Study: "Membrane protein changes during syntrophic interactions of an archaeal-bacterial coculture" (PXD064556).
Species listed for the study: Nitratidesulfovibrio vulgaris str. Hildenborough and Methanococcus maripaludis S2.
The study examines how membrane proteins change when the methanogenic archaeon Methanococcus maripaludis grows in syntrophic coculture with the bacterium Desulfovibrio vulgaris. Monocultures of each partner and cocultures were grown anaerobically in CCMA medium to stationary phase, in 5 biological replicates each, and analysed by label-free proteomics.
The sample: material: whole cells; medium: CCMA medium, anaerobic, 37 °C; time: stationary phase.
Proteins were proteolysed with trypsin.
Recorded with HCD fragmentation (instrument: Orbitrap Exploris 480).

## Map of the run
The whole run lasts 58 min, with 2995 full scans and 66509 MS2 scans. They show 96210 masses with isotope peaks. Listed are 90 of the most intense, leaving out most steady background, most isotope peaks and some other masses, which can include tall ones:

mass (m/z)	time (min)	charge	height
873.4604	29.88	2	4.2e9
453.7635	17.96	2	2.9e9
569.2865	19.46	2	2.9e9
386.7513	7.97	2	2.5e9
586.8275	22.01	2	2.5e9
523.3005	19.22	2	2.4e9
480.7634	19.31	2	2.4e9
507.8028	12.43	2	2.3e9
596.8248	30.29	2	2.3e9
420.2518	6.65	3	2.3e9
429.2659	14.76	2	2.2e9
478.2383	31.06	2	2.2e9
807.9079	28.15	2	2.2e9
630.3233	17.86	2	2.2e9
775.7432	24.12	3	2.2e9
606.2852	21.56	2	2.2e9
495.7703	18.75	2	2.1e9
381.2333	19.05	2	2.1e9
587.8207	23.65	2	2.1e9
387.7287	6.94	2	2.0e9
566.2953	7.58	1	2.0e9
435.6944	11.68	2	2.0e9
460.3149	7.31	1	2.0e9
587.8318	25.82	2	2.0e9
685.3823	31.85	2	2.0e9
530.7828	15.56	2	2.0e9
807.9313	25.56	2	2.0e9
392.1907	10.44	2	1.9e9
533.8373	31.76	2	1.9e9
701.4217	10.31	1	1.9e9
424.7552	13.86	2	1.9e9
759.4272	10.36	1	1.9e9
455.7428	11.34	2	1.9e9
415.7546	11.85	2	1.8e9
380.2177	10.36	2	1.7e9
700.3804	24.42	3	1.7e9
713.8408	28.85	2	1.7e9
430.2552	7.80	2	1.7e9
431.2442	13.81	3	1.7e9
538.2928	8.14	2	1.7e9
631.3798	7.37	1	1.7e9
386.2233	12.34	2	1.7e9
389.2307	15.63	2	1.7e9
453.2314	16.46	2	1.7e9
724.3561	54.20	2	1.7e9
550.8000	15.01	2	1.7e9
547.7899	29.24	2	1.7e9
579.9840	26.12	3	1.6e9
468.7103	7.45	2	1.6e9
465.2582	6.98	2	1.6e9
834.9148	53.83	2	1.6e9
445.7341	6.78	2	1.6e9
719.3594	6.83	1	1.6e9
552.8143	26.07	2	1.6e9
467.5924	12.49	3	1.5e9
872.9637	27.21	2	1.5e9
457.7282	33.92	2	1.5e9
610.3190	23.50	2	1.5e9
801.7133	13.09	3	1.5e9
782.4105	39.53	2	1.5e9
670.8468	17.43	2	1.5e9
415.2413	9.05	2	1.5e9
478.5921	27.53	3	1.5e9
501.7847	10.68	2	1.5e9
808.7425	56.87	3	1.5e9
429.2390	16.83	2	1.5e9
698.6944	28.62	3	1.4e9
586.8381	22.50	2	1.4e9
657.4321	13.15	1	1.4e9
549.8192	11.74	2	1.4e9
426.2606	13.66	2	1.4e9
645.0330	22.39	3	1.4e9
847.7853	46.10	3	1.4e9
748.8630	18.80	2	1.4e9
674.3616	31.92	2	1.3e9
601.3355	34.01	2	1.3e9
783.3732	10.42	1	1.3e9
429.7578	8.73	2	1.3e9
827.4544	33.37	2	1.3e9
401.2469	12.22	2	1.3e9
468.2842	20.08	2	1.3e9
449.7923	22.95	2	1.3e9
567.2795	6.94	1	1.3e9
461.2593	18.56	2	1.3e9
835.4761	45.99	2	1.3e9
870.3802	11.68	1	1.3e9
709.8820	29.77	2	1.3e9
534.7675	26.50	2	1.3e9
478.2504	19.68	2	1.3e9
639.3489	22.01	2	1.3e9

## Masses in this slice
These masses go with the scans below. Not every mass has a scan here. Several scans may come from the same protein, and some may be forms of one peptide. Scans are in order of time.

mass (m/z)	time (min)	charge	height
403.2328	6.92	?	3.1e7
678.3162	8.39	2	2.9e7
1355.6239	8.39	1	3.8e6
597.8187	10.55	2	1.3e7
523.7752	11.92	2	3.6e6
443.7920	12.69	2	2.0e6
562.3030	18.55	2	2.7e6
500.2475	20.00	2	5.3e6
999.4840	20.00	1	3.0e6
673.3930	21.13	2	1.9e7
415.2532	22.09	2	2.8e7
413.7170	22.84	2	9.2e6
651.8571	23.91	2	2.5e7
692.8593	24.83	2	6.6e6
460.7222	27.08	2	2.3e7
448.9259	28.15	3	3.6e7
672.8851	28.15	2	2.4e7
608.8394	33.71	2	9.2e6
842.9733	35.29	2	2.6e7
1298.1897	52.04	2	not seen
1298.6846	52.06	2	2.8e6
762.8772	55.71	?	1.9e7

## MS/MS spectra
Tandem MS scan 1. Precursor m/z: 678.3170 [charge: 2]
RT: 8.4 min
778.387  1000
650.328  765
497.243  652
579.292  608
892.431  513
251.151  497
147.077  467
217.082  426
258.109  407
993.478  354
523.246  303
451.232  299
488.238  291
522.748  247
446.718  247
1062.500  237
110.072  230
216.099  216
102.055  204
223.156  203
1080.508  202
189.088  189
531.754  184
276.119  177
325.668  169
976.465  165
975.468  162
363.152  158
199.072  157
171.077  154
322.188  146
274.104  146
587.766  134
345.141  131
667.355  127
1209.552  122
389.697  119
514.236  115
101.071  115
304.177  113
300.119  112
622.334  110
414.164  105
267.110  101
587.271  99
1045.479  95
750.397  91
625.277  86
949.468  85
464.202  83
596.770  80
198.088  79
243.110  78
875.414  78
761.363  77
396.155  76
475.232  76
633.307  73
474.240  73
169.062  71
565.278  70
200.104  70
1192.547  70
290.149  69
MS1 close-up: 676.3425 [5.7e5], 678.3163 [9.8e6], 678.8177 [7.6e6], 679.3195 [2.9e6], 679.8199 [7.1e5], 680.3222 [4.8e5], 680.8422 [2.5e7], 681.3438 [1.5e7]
Best match: HLAEQAQNTSEGA
Confidence: confident, 99%
Assigned peaks: 101.071 (imm Q) | 102.055 (imm E) | 110.072 (imm H) | 147.077 (y2) | 171.077 (int TS-H2O) | 189.088 (int TS) | 198.088 (int NT-H2O) | 199.072 (int SE-H2O) | 200.104 (int QA) | 216.099 (int NT) | 217.082 (int SE) | 223.156 (a2) | 243.110 (int QN) | 251.151 (b2) | 258.109 (y3-H2O) | 274.104 (int SEG) | 276.119 (y3) | 304.177 (b3-H2O) | 322.188 (b3) | 325.668 (b6^2+) | 345.141 (y4-H2O) | 363.152 (y4) | 389.697 (b7^2+) | 446.718 (b8^2+) | 451.232 (b4) | 464.202 (y5) | 488.238 (b9-H2O^2+) | 497.243 (b9^2+) | 531.754 (b10-H2O^2+) | 579.292 (b5) | 596.770 (b11-NH3^2+) | 622.334 (a6) | 625.277 (b12-NH3^2+) | 633.307 (b6-NH3) | 650.328 (b6) | 750.397 (a7) | 761.363 (b7-NH3) | 778.387 (b7) | 892.431 (b8) | 975.468 (b9-H2O) | 976.465 (b9-H2O 13C) | 993.478 (b9) | 1062.500 (b10-H2O) | 1080.508 (b10) | 1209.552 (b11)

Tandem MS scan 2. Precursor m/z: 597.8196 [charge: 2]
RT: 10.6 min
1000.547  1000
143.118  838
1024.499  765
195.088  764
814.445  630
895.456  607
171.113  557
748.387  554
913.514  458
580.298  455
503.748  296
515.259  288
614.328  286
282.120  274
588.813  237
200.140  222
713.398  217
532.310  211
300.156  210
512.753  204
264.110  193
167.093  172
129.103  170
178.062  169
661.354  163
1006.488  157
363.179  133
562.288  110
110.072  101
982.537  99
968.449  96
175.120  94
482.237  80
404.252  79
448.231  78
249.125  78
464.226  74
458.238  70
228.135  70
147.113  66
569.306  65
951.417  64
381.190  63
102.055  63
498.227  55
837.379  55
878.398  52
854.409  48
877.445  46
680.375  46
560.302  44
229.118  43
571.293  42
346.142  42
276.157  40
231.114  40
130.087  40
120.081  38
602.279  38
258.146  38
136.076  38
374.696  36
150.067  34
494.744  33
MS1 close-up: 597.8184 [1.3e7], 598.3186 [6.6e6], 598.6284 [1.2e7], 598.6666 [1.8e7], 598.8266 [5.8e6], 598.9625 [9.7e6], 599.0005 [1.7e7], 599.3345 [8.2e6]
Best match: GHSVTVVGPGER
Confidence: confident, 99%
Assigned peaks: 102.055 (imm E) | 110.072 (imm H) | 167.093 (a2) | 175.120 (y1) | 195.088 (b2) | 264.110 (b3-H2O) | 282.120 (b3) | 363.179 (b4-H2O) | 381.190 (b4) | 458.238 (y4) | 464.226 (b5-H2O) | 482.237 (b5) | 498.227 (y5-NH3) | 515.259 (y5) | 560.302 (y11-H2O^2+) | 569.306 (y11^2+) | 588.813 (precursor-H2O^2+) | 614.328 (y6) | 680.375 (b7) | 713.398 (y7) | 814.445 (y8) | 913.514 (y9) | 982.537 (y10-H2O) | 1000.547 (y10)
Probable second peptide in the scan: AVEFSEGAKEK [z=2] - 147.113 (y1) | 171.113 (b2) | 276.157 (y2) | 300.156 (b3) | 404.252 (y3) | 532.310 (y5) | 661.354 (y6) | 748.387 (y7) | 895.456 (y8) | 1024.499 (y9)

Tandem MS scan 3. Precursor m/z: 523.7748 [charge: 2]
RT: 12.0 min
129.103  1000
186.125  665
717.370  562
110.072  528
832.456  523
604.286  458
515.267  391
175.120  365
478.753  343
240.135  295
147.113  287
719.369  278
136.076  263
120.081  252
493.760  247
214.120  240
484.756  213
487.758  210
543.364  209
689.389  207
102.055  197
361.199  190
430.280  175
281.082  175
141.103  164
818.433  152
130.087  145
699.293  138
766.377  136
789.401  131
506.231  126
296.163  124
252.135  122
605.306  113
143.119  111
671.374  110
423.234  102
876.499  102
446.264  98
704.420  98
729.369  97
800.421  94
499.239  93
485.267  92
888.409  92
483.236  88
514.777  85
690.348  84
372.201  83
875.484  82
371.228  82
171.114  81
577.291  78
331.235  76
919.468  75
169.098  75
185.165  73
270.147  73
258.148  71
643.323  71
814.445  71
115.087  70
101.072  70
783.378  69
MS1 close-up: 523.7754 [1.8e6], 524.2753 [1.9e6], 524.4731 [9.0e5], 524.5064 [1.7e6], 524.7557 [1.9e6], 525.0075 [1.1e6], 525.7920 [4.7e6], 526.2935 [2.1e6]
Best match: unknown

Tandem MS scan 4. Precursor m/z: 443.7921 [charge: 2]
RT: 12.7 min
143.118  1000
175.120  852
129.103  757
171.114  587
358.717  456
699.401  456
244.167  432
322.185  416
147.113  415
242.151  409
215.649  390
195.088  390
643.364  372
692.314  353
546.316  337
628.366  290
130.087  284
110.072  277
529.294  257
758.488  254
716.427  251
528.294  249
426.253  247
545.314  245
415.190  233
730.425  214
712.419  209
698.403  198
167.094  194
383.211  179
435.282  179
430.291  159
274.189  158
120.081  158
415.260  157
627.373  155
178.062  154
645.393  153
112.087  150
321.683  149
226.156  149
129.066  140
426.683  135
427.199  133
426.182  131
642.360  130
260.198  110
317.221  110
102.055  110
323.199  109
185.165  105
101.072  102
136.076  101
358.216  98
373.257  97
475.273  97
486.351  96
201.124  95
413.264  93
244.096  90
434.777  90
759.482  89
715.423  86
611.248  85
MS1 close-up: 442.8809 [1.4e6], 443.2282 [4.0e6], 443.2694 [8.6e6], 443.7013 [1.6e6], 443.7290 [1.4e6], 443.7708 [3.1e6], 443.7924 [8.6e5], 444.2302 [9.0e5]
Best match: KGTALVGLK
Confidence: likely, 75%
Assigned peaks: 129.103 (y1-H2O) | 130.087 (y1-NH3) | 147.113 (y1) | 260.198 (y2) | 317.221 (y3) | 434.777 (precursor-H2O^2+) | 435.282 (precursor-NH3^2+) | 627.373 (b7) | 758.488 (y8)

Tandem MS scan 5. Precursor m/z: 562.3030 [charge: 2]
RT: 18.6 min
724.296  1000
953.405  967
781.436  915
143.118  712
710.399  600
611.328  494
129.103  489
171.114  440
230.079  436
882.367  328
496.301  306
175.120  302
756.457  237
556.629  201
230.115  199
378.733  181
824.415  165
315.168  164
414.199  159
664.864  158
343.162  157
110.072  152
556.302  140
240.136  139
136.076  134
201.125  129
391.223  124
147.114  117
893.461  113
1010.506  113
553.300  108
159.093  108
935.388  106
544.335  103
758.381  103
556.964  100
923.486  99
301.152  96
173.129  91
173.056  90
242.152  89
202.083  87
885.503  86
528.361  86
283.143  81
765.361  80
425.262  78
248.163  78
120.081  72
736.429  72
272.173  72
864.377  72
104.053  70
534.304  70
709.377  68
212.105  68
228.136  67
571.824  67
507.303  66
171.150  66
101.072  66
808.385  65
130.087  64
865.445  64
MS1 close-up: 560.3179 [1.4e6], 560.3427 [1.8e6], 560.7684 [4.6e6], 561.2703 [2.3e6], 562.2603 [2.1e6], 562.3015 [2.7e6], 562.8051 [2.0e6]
Best match: DGGLAVDAHLR
Confidence: confident, 99%
Assigned peaks: 110.072 (imm H) | 173.056 (b2) | 175.120 (y1) | 202.083 (a3) | 228.136 (int GGL) | 230.079 (b3) | 242.152 (int GLA) | 315.168 (a4) | 343.162 (b4) | 391.223 (y7^2+) | 414.199 (b5) | 425.262 (y3) | 496.301 (y4) | 553.300 (precursor-H2O^2+) | 611.328 (y5) | 710.399 (y6) | 781.436 (y7)

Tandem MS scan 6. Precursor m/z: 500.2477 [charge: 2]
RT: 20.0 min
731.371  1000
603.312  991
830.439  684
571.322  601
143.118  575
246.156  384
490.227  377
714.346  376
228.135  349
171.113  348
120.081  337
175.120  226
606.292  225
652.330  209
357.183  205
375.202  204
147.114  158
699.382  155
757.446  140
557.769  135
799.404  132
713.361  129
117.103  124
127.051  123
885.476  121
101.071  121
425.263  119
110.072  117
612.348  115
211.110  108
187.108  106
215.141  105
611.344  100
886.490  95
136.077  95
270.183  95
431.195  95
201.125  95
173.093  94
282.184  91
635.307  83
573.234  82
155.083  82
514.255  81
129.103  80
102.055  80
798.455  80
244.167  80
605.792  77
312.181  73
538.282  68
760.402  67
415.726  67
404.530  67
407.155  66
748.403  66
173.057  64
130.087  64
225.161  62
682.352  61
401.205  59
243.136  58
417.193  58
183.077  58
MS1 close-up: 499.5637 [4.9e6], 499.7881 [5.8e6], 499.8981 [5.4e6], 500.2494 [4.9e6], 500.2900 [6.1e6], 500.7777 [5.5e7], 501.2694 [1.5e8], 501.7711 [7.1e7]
Best match: EAFNEYVK
Confidence: probable, 90%
Assigned peaks: 102.055 (a1) | 120.081 (imm F) | 129.103 (y1-H2O) | 130.087 (y1-NH3) | 136.077 (imm Y) | 147.114 (y1) | 173.093 (a2) | 183.077 (b2-H2O) | 538.282 (y4) | 573.234 (b5-H2O) | 635.307 (y5-NH3) | 652.330 (y5) | 799.404 (y6)
Probable second peptide in the scan: GIVQLDEAR [z=2] - 171.113 (b2) | 175.120 (y1) | 246.156 (y2) | 270.183 (b3) | 375.202 (y3) | 490.227 (y4) | 603.312 (y5) | 731.371 (y6) | 830.439 (y7)

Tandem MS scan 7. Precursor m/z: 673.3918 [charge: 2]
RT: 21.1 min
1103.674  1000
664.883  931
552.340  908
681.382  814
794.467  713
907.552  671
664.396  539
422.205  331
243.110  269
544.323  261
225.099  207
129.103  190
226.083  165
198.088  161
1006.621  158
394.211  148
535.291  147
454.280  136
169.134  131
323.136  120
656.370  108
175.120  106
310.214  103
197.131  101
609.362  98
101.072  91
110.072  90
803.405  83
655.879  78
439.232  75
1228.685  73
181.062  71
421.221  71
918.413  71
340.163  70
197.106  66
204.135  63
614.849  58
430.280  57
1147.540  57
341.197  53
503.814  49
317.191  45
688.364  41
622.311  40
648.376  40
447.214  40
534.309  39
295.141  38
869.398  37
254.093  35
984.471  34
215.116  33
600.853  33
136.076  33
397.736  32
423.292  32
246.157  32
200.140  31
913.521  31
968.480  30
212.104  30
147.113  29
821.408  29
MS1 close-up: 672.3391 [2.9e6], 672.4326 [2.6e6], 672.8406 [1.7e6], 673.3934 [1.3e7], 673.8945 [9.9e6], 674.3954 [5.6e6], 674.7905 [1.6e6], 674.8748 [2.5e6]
Best match: QNPVLLHNLAAR
Confidence: confident, 99%
Assigned peaks: 101.072 (a1) | 110.072 (imm H) | 169.134 (int PV-CO) | 175.120 (y1) | 197.131 (int PV) | 212.104 (int NP) | 215.116 (a2) | 225.099 (b2-H2O) | 226.083 (b2-NH3) | 243.110 (b2) | 246.157 (y2) | 310.214 (int PVL) | 317.191 (y3) | 323.136 (b3-NH3) | 340.163 (b3) | 341.197 (y6^2+) | 397.736 (y7^2+) | 421.221 (b4-H2O) | 422.205 (b4-NH3) | 430.280 (y4) | 439.232 (b4) | 454.280 (y8^2+) | 503.814 (y9^2+) | 534.309 (b5-H2O) | 535.291 (b5-NH3) | 544.323 (y5) | 552.340 (y10^2+) | 600.853 (y11-NH3^2+) | 609.362 (y11^2+) | 648.376 (b6-NH3) | 664.883 (precursor-NH3^2+) | 681.382 (y6) | 794.467 (y7) | 907.552 (y8) | 1006.621 (y9) | 1103.674 (y10)

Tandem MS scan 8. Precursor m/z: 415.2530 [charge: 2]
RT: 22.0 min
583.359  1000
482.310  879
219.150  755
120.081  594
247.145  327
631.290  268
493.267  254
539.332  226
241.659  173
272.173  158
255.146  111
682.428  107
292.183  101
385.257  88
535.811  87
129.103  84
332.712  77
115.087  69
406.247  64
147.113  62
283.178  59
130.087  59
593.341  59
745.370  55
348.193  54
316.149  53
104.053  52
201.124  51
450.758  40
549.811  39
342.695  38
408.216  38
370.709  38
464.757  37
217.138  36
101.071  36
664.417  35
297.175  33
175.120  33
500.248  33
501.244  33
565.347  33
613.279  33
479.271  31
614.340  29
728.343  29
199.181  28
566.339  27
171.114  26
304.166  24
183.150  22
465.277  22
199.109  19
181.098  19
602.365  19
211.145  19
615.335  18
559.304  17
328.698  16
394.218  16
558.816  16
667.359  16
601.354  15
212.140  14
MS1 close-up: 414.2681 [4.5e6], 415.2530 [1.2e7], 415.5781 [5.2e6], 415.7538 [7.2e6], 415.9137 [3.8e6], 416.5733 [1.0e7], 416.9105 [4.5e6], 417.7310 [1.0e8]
Best match: FVTPLPR
Confidence: confident, 99%
Assigned peaks: 120.081 (imm F) | 171.114 (int TP-CO) | 175.120 (y1) | 181.098 (int TP-H2O) | 183.150 (int PL-CO) | 199.109 (int TP) | 201.124 (int VT) | 211.145 (int PL) | 219.150 (a2) | 241.659 (y4^2+) | 247.145 (b2) | 255.146 (y2-NH3) | 272.173 (y2) | 283.178 (y5-H2O^2+) | 292.183 (y5^2+) | 332.712 (y6-H2O^2+) | 348.193 (b3) | 385.257 (y3) | 406.247 (precursor-H2O^2+) | 482.310 (y4) | 565.347 (y5-H2O) | 583.359 (y5) | 664.417 (y6-H2O) | 682.428 (y6)

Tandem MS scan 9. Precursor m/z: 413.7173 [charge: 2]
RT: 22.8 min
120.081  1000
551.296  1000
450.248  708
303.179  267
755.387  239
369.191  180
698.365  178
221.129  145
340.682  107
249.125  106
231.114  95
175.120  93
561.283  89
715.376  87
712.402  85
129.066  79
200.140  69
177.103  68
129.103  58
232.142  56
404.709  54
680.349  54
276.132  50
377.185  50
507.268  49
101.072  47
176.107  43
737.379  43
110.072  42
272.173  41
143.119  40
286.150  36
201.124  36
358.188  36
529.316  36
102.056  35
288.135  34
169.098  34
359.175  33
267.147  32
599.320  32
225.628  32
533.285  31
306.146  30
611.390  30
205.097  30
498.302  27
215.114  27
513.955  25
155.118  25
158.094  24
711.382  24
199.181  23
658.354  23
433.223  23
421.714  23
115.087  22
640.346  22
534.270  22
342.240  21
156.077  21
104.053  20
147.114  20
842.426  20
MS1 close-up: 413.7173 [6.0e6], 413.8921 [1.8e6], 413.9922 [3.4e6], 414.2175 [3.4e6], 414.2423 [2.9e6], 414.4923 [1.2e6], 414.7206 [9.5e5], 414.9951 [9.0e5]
Best match: AGFTFAGR
Confidence: confident, 99%
Assigned peaks: 101.072 (a2) | 120.081 (imm F) | 129.066 (b2) | 158.094 (y1-NH3) | 175.120 (y1) | 177.103 (int GF-CO) | 205.097 (int GF) | 215.114 (y2-NH3) | 221.129 (int FT-CO) | 225.628 (y4^2+) | 231.114 (int FT-H2O) | 232.142 (y2) | 249.125 (int FT) | 267.147 (y5-H2O^2+) | 276.132 (b3) | 286.150 (y3-NH3) | 288.135 (int GFT-H2O) | 303.179 (y3) | 306.146 (int GFT) | 340.682 (y6-H2O^2+) | 359.175 (b4-H2O) | 369.191 (y7-H2O^2+) | 377.185 (b4) | 404.709 (precursor-H2O^2+) | 433.223 (y4-NH3) | 450.248 (y4) | 533.285 (y5-H2O) | 534.270 (y5-NH3) | 551.296 (y5) | 680.349 (y6-H2O) | 698.365 (y6) | 737.379 (y7-H2O) | 755.387 (y7)

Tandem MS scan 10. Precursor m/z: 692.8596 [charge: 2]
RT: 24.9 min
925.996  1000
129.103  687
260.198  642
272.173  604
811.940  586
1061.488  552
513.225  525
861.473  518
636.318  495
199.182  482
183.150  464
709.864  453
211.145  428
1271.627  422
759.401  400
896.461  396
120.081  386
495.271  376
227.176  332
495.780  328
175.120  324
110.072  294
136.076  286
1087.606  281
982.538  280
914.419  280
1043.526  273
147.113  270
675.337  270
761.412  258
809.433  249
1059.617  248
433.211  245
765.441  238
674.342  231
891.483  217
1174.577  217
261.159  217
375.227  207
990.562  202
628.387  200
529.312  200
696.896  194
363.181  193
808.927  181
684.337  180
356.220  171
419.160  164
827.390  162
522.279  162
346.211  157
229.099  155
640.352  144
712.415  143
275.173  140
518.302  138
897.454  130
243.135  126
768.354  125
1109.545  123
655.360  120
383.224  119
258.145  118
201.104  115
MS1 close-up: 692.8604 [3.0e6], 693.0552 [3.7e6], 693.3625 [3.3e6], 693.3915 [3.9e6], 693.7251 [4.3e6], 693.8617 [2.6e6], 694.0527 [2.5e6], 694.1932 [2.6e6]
Best match: no reliable match

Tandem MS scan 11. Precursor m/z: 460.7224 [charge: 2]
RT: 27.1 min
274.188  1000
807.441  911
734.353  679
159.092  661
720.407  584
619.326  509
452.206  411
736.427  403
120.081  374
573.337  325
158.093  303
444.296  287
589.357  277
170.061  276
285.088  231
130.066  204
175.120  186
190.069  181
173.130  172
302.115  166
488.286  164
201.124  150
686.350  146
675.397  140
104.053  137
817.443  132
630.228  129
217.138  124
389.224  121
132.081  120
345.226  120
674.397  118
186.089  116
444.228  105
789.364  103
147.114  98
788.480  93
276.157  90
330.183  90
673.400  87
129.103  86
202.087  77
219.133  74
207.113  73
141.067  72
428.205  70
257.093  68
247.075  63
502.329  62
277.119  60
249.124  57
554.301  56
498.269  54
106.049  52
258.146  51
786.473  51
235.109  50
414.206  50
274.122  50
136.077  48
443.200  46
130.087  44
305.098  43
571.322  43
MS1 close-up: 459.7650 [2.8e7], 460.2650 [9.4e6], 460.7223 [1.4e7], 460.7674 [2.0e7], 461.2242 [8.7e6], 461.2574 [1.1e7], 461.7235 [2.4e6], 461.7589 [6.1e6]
Best match: WDMVDVR
Confidence: confident, 99%
Assigned peaks: 104.053 (imm M) | 158.093 (y1-NH3) | 159.092 (imm W) | 175.120 (y1) | 274.122 (a2) | 274.188 (y2) | 302.115 (b2) | 452.206 (precursor-NH3^2+) | 488.286 (y4) | 619.326 (y5) | 734.353 (y6)

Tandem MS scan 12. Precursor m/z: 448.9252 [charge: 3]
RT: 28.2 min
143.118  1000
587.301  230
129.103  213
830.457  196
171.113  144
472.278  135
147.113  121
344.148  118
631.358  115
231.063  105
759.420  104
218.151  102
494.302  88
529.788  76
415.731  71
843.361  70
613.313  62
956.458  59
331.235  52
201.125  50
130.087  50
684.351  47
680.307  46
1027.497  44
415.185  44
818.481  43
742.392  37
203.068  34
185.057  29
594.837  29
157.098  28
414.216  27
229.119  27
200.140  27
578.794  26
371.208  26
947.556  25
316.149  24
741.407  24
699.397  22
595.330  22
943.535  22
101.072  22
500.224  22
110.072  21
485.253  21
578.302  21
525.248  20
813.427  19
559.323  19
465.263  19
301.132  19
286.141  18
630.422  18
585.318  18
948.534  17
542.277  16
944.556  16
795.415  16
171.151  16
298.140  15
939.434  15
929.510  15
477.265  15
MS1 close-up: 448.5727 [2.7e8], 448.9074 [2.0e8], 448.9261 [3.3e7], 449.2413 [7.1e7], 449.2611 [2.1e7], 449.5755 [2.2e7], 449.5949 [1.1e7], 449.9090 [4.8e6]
Best match: GVAGLEGMELLKK
Confidence: probable, 90%
Assigned peaks: 129.103 (a2) | 130.087 (y1-NH3) | 147.113 (y1) | 157.098 (b2) | 200.140 (a3) | 465.263 (y8-H2O^2+) | 559.323 (y10^2+) | 594.837 (y11^2+) | 630.422 (y5) | 818.481 (y7) | 929.510 (y8-H2O)
Probable second peptide in the scan: GIDDLAQHYLAK [z=3] - 171.113 (b2) | 218.151 (y2) | 286.141 (b3) | 331.235 (y3) | 494.302 (y4) | 631.358 (y5) | 759.420 (y6) | 830.457 (y7) | 943.535 (y8)

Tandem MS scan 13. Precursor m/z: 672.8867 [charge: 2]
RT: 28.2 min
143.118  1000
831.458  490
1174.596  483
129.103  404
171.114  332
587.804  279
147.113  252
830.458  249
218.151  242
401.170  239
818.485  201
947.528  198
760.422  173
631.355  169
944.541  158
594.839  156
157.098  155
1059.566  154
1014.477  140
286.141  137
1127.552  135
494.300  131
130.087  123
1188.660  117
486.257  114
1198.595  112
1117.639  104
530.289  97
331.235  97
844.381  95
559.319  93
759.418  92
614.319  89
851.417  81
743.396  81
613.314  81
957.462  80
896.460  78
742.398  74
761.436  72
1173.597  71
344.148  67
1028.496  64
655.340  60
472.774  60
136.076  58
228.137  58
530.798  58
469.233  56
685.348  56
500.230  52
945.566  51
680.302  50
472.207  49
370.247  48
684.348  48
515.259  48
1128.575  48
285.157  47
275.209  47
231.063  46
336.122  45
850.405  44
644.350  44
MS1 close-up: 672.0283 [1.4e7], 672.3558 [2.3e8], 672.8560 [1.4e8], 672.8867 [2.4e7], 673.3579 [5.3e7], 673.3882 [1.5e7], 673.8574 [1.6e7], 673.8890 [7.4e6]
The same neutral mass as scan 12, at another charge and at about the same time. The peaks in common include scan 12's b2, y1, y7, y10^2+ and y11^2+.
Best match: GVAGLEGMELLKK
Confidence: confident, 99%
Assigned peaks: 129.103 (a2) | 130.087 (y1-NH3) | 147.113 (y1) | 157.098 (b2) | 228.137 (b3) | 275.209 (y2) | 285.157 (b4) | 559.319 (y10^2+) | 594.839 (y11^2+) | 818.485 (y7) | 844.381 (b9) | 947.528 (y8) | 957.462 (b10) | 1117.639 (y10) | 1188.660 (y11)

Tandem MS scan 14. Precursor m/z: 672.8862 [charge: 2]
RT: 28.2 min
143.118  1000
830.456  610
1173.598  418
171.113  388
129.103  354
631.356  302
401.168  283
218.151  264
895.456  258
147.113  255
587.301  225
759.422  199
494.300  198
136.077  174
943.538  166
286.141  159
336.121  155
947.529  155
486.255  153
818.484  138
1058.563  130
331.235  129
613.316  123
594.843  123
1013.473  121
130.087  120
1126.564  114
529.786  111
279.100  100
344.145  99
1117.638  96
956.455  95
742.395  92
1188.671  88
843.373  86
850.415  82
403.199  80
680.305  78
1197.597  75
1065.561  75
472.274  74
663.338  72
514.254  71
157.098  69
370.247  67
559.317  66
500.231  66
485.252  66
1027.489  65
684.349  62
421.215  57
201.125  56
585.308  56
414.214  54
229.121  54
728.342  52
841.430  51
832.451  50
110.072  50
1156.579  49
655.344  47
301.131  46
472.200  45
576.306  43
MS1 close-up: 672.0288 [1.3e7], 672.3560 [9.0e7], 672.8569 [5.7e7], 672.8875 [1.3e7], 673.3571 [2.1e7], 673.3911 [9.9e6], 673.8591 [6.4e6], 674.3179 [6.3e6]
The same precursor as scan 13 and at about the same time. Recurring here: that scan's b2, y1, y7, y8, y10, y10^2+, y11 and y11^2+.
Best match: GVAGLEGMELLKK
Confidence: probable, 90%
Assigned peaks: 129.103 (a2) | 130.087 (y1-NH3) | 147.113 (y1) | 157.098 (b2) | 559.317 (y10^2+) | 594.843 (y11^2+) | 818.484 (y7) | 947.529 (y8) | 1117.638 (y10) | 1188.671 (y11)

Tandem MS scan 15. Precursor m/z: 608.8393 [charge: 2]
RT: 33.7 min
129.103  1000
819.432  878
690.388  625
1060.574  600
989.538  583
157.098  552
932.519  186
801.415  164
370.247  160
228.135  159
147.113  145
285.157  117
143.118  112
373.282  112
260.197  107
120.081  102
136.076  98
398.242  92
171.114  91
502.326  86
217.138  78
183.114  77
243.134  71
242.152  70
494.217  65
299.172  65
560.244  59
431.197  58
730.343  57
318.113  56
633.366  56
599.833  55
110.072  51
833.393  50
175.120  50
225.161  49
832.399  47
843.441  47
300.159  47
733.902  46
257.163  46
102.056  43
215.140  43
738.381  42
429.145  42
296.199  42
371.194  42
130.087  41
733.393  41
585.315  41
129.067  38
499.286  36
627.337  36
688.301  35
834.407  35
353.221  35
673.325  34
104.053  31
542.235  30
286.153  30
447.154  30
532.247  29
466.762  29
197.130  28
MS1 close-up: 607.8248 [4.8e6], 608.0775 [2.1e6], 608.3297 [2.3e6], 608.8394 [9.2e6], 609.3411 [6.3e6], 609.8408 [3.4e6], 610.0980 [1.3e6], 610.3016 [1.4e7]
Relative to scan 12, the neutral mass is about 128.09 Da lighter. Shared peaks include that scan's b2 and y1. Shifted by that mass: scan 12's y5 to 502.326 (y4 here), y7 to 690.388 (y6 here).
Best match: GVAGLEGMELLK
Confidence: confident, 99%
Assigned peaks: 102.056 (imm E) | 104.053 (imm M) | 129.067 (int AG) | 129.103 (a2) | 130.087 (y1-NH3) | 143.118 (int VA-CO) | 147.113 (y1) | 157.098 (b2) | 171.114 (int VA) | 215.140 (int LE-CO) | 228.135 (b3) | 242.152 (int AGL) | 243.134 (int LE) | 257.163 (a4) | 260.197 (y2) | 285.157 (b4) | 300.159 (int GLE) | 318.113 (int EGM) | 370.247 (a5) | 371.194 (int AGLE) | 373.282 (y3) | 398.242 (b5) | 431.197 (int LEGM) | 447.154 (int EGME) | 466.762 (y8^2+) | 502.326 (y4) | 599.833 (precursor-H2O^2+) | 633.366 (y5) | 690.388 (y6) | 801.415 (y7-H2O) | 819.432 (y7) | 932.519 (y8) | 989.538 (y9) | 1060.574 (y10)

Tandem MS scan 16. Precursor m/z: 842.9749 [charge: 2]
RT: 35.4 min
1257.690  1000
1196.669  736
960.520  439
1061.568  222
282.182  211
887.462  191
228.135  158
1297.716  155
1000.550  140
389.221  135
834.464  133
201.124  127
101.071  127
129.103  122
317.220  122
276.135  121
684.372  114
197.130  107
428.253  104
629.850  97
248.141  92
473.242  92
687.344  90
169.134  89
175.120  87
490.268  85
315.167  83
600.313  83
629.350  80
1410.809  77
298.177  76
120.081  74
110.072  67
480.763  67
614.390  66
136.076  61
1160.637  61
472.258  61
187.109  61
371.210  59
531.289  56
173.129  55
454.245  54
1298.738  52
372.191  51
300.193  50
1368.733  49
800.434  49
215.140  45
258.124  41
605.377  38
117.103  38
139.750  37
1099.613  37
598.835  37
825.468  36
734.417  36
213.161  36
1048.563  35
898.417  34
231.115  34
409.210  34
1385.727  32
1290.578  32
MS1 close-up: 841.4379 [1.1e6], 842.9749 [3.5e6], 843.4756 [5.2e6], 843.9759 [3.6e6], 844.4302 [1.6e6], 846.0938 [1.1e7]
Best match: LSVQPVTPEEFAIVR
Confidence: confident, 99%
Assigned peaks: 101.071 (imm Q) | 120.081 (imm F) | 169.134 (int PV-CO) | 173.129 (a2) | 175.120 (y1) | 187.109 (int SV) | 197.130 (int PV) | 201.124 (b2) | 213.161 (int IV) | 228.135 (int VQ) | 282.182 (b3-H2O) | 298.177 (int PVT) | 300.193 (b3) | 315.167 (int SVQ) | 428.253 (b4) | 480.763 (y8^2+) | 531.289 (y9^2+) | 605.377 (y5) | 629.350 (y11^2+) | 629.850 (y11^2+ 13C) | 684.372 (y12-H2O^2+) | 734.417 (y6) | 834.464 (precursor-NH3^2+) | 960.520 (y8) | 1061.568 (y9) | 1160.637 (y10) | 1257.690 (y11) | 1368.733 (y12-NH3)
Probable second peptide in the scan: QFLTPVISLSPEQAR [z=2] - 276.135 (b2) | 389.221 (b3) | 490.268 (b4) | 600.313 (y5) | 687.344 (y6) | 800.434 (y7) | 887.462 (y8) | 1000.550 (y9) | 1099.613 (y10) | 1196.669 (y11) | 1297.716 (y12) | 1410.809 (y13)

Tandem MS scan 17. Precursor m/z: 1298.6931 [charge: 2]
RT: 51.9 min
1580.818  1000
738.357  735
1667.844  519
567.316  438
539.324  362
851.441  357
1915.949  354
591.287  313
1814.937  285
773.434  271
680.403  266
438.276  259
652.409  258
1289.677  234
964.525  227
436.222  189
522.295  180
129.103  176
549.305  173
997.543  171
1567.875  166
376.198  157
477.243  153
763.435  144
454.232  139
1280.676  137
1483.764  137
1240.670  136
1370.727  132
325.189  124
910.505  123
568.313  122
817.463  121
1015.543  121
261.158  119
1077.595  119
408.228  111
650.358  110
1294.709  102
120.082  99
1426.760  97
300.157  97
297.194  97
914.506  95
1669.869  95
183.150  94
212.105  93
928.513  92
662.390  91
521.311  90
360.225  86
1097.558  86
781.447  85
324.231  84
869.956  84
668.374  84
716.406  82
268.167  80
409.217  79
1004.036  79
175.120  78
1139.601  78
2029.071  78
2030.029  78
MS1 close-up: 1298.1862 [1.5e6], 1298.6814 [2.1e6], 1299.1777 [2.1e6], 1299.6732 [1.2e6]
Best match: LEGGPLLTFSPGGEYLLIFNTGSGR selected as M+1
Confidence: confident, 99%
Assigned peaks: 120.082 (imm F) | 175.120 (y1) | 212.105 (int GGP) | 268.167 (int GPL) | 300.157 (b3) | 324.231 (int PLL) | 325.189 (int GGPL) | 376.198 (y4) | 436.222 (b5-H2O) | 454.232 (b5) | 477.243 (y5) | 539.324 (a6) | 549.305 (b6-H2O) | 567.316 (b6) | 591.287 (y6) | 652.409 (a7) | 662.390 (b7-H2O) | 680.403 (b7) | 738.357 (y7) | 763.435 (b8-H2O) | 781.447 (b8) | 851.441 (y8) | 910.505 (b9-H2O) | 928.513 (b9) | 964.525 (y9) | 997.543 (b10-H2O) | 1015.543 (b10) | 1077.595 (y10) | 1139.601 (y22-H2O^2+) | 1240.670 (y11) | 1289.677 (precursor-NH3^2+) | 1426.760 (y13) | 1483.764 (y14) | 1580.818 (y15) | 1667.844 (y16) | 1814.937 (y17) | 1915.949 (y18) | 2029.071 (y19)

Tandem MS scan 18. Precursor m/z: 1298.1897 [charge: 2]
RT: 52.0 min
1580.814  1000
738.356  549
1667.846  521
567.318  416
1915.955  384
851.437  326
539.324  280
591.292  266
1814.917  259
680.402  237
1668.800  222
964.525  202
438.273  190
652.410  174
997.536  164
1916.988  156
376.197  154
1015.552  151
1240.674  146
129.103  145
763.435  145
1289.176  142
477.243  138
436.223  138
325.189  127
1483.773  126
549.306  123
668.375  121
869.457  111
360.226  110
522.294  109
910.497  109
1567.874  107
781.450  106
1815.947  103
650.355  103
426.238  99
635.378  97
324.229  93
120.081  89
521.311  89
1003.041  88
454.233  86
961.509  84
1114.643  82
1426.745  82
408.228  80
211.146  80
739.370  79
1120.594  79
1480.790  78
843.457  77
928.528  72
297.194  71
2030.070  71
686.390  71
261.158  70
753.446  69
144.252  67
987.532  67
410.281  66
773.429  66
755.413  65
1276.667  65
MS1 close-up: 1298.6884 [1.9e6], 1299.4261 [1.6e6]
Best match: LEGGPLLTFSPGGEYLLIFNTGSGR
Confidence: confident, 99%
Assigned peaks: 120.081 (imm F) | 211.146 (int PL) | 324.229 (int PLL) | 325.189 (int GGPL) | 376.197 (y4) | 426.238 (a5) | 436.223 (b5-H2O) | 454.233 (b5) | 477.243 (y5) | 539.324 (a6) | 549.306 (b6-H2O) | 567.318 (b6) | 591.292 (y6) | 652.410 (a7) | 680.402 (b7) | 738.356 (y7) | 763.435 (b8-H2O) | 781.450 (b8) | 851.437 (y8) | 928.528 (b9) | 964.525 (y9) | 997.536 (b10-H2O) | 1015.552 (b10) | 1240.674 (y11) | 1289.176 (precursor-H2O^2+) | 1426.745 (y13) | 1483.773 (y14) | 1580.814 (y15) | 1667.846 (y16) | 1814.917 (y17) | 1915.955 (y18)

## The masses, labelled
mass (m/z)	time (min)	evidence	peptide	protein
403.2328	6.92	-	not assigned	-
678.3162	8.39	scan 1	HLAEQAQNTSEGA	EVE domain-containing protein (Q729D5)
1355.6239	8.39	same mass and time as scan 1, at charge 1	HLAEQAQNTSEGA	EVE domain-containing protein (Q729D5)
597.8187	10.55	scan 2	GHSVTVVGPGER	Pyridine nucleotide-disulfide oxidoreductase (Q72AL8)
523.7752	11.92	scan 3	not assigned	-
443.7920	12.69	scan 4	KGTALVGLK (uncertain)	TPR repeat:ATP/GTP-binding site motif A (P-loop) (Q6LYV2), if the peptide is right
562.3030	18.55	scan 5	DGGLAVDAHLR	Pyridine nucleotide-disulfide oxidoreductase (Q72AL8)
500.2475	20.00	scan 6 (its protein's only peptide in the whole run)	EAFNEYVK	DNA polymerase, beta-like region (Q6LXW6) (rests on one peptide)
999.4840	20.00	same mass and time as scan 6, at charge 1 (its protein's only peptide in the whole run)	EAFNEYVK	DNA polymerase, beta-like region (Q6LXW6) (rests on one peptide)
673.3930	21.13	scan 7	QNPVLLHNLAAR	Pyridine nucleotide-disulfide oxidoreductase (Q72AL8)
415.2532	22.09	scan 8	FVTPLPR	EVE domain-containing protein (Q729D5)
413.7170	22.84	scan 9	AGFTFAGR	Pyridine nucleotide-disulfide oxidoreductase (Q72AL8)
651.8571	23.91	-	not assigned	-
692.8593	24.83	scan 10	not assigned	-
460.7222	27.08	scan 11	WDMVDVR	EVE domain-containing protein (Q729D5)
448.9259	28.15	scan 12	GVAGLEGMELLKK	EVE domain-containing protein (Q729D5)
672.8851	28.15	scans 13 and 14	GVAGLEGMELLKK	EVE domain-containing protein (Q729D5)
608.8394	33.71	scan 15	GVAGLEGMELLK	EVE domain-containing protein (Q729D5)
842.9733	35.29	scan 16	LSVQPVTPEEFAIVR	EVE domain-containing protein (Q729D5)
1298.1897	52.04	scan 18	LEGGPLLTFSPGGEYLLIFNTGSGR	Pyridine nucleotide-disulfide oxidoreductase (Q72AL8)
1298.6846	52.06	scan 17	LEGGPLLTFSPGGEYLLIFNTGSGR selected as M+1	Pyridine nucleotide-disulfide oxidoreductase (Q72AL8)
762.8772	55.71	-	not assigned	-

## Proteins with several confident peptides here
- Scans 1, 8, 11, 12, 13, 14, 15 and 16: 6 peptides of EVE domain-containing protein (DVU_2416, Q729D5, Nitratidesulfovibrio vulgaris). These scans cover residues 95-101, 106-112, 117-129 and 133-160 of its 160 residues.
- Scans 2, 5, 7, 9, 17 and 18: 5 peptides of Pyridine nucleotide-disulfide oxidoreductase (DVU_1974, Q72AL8, Nitratidesulfovibrio vulgaris). These scans cover residues 27-38, 257-267, 298-334 and 340-347 of its 367 residues.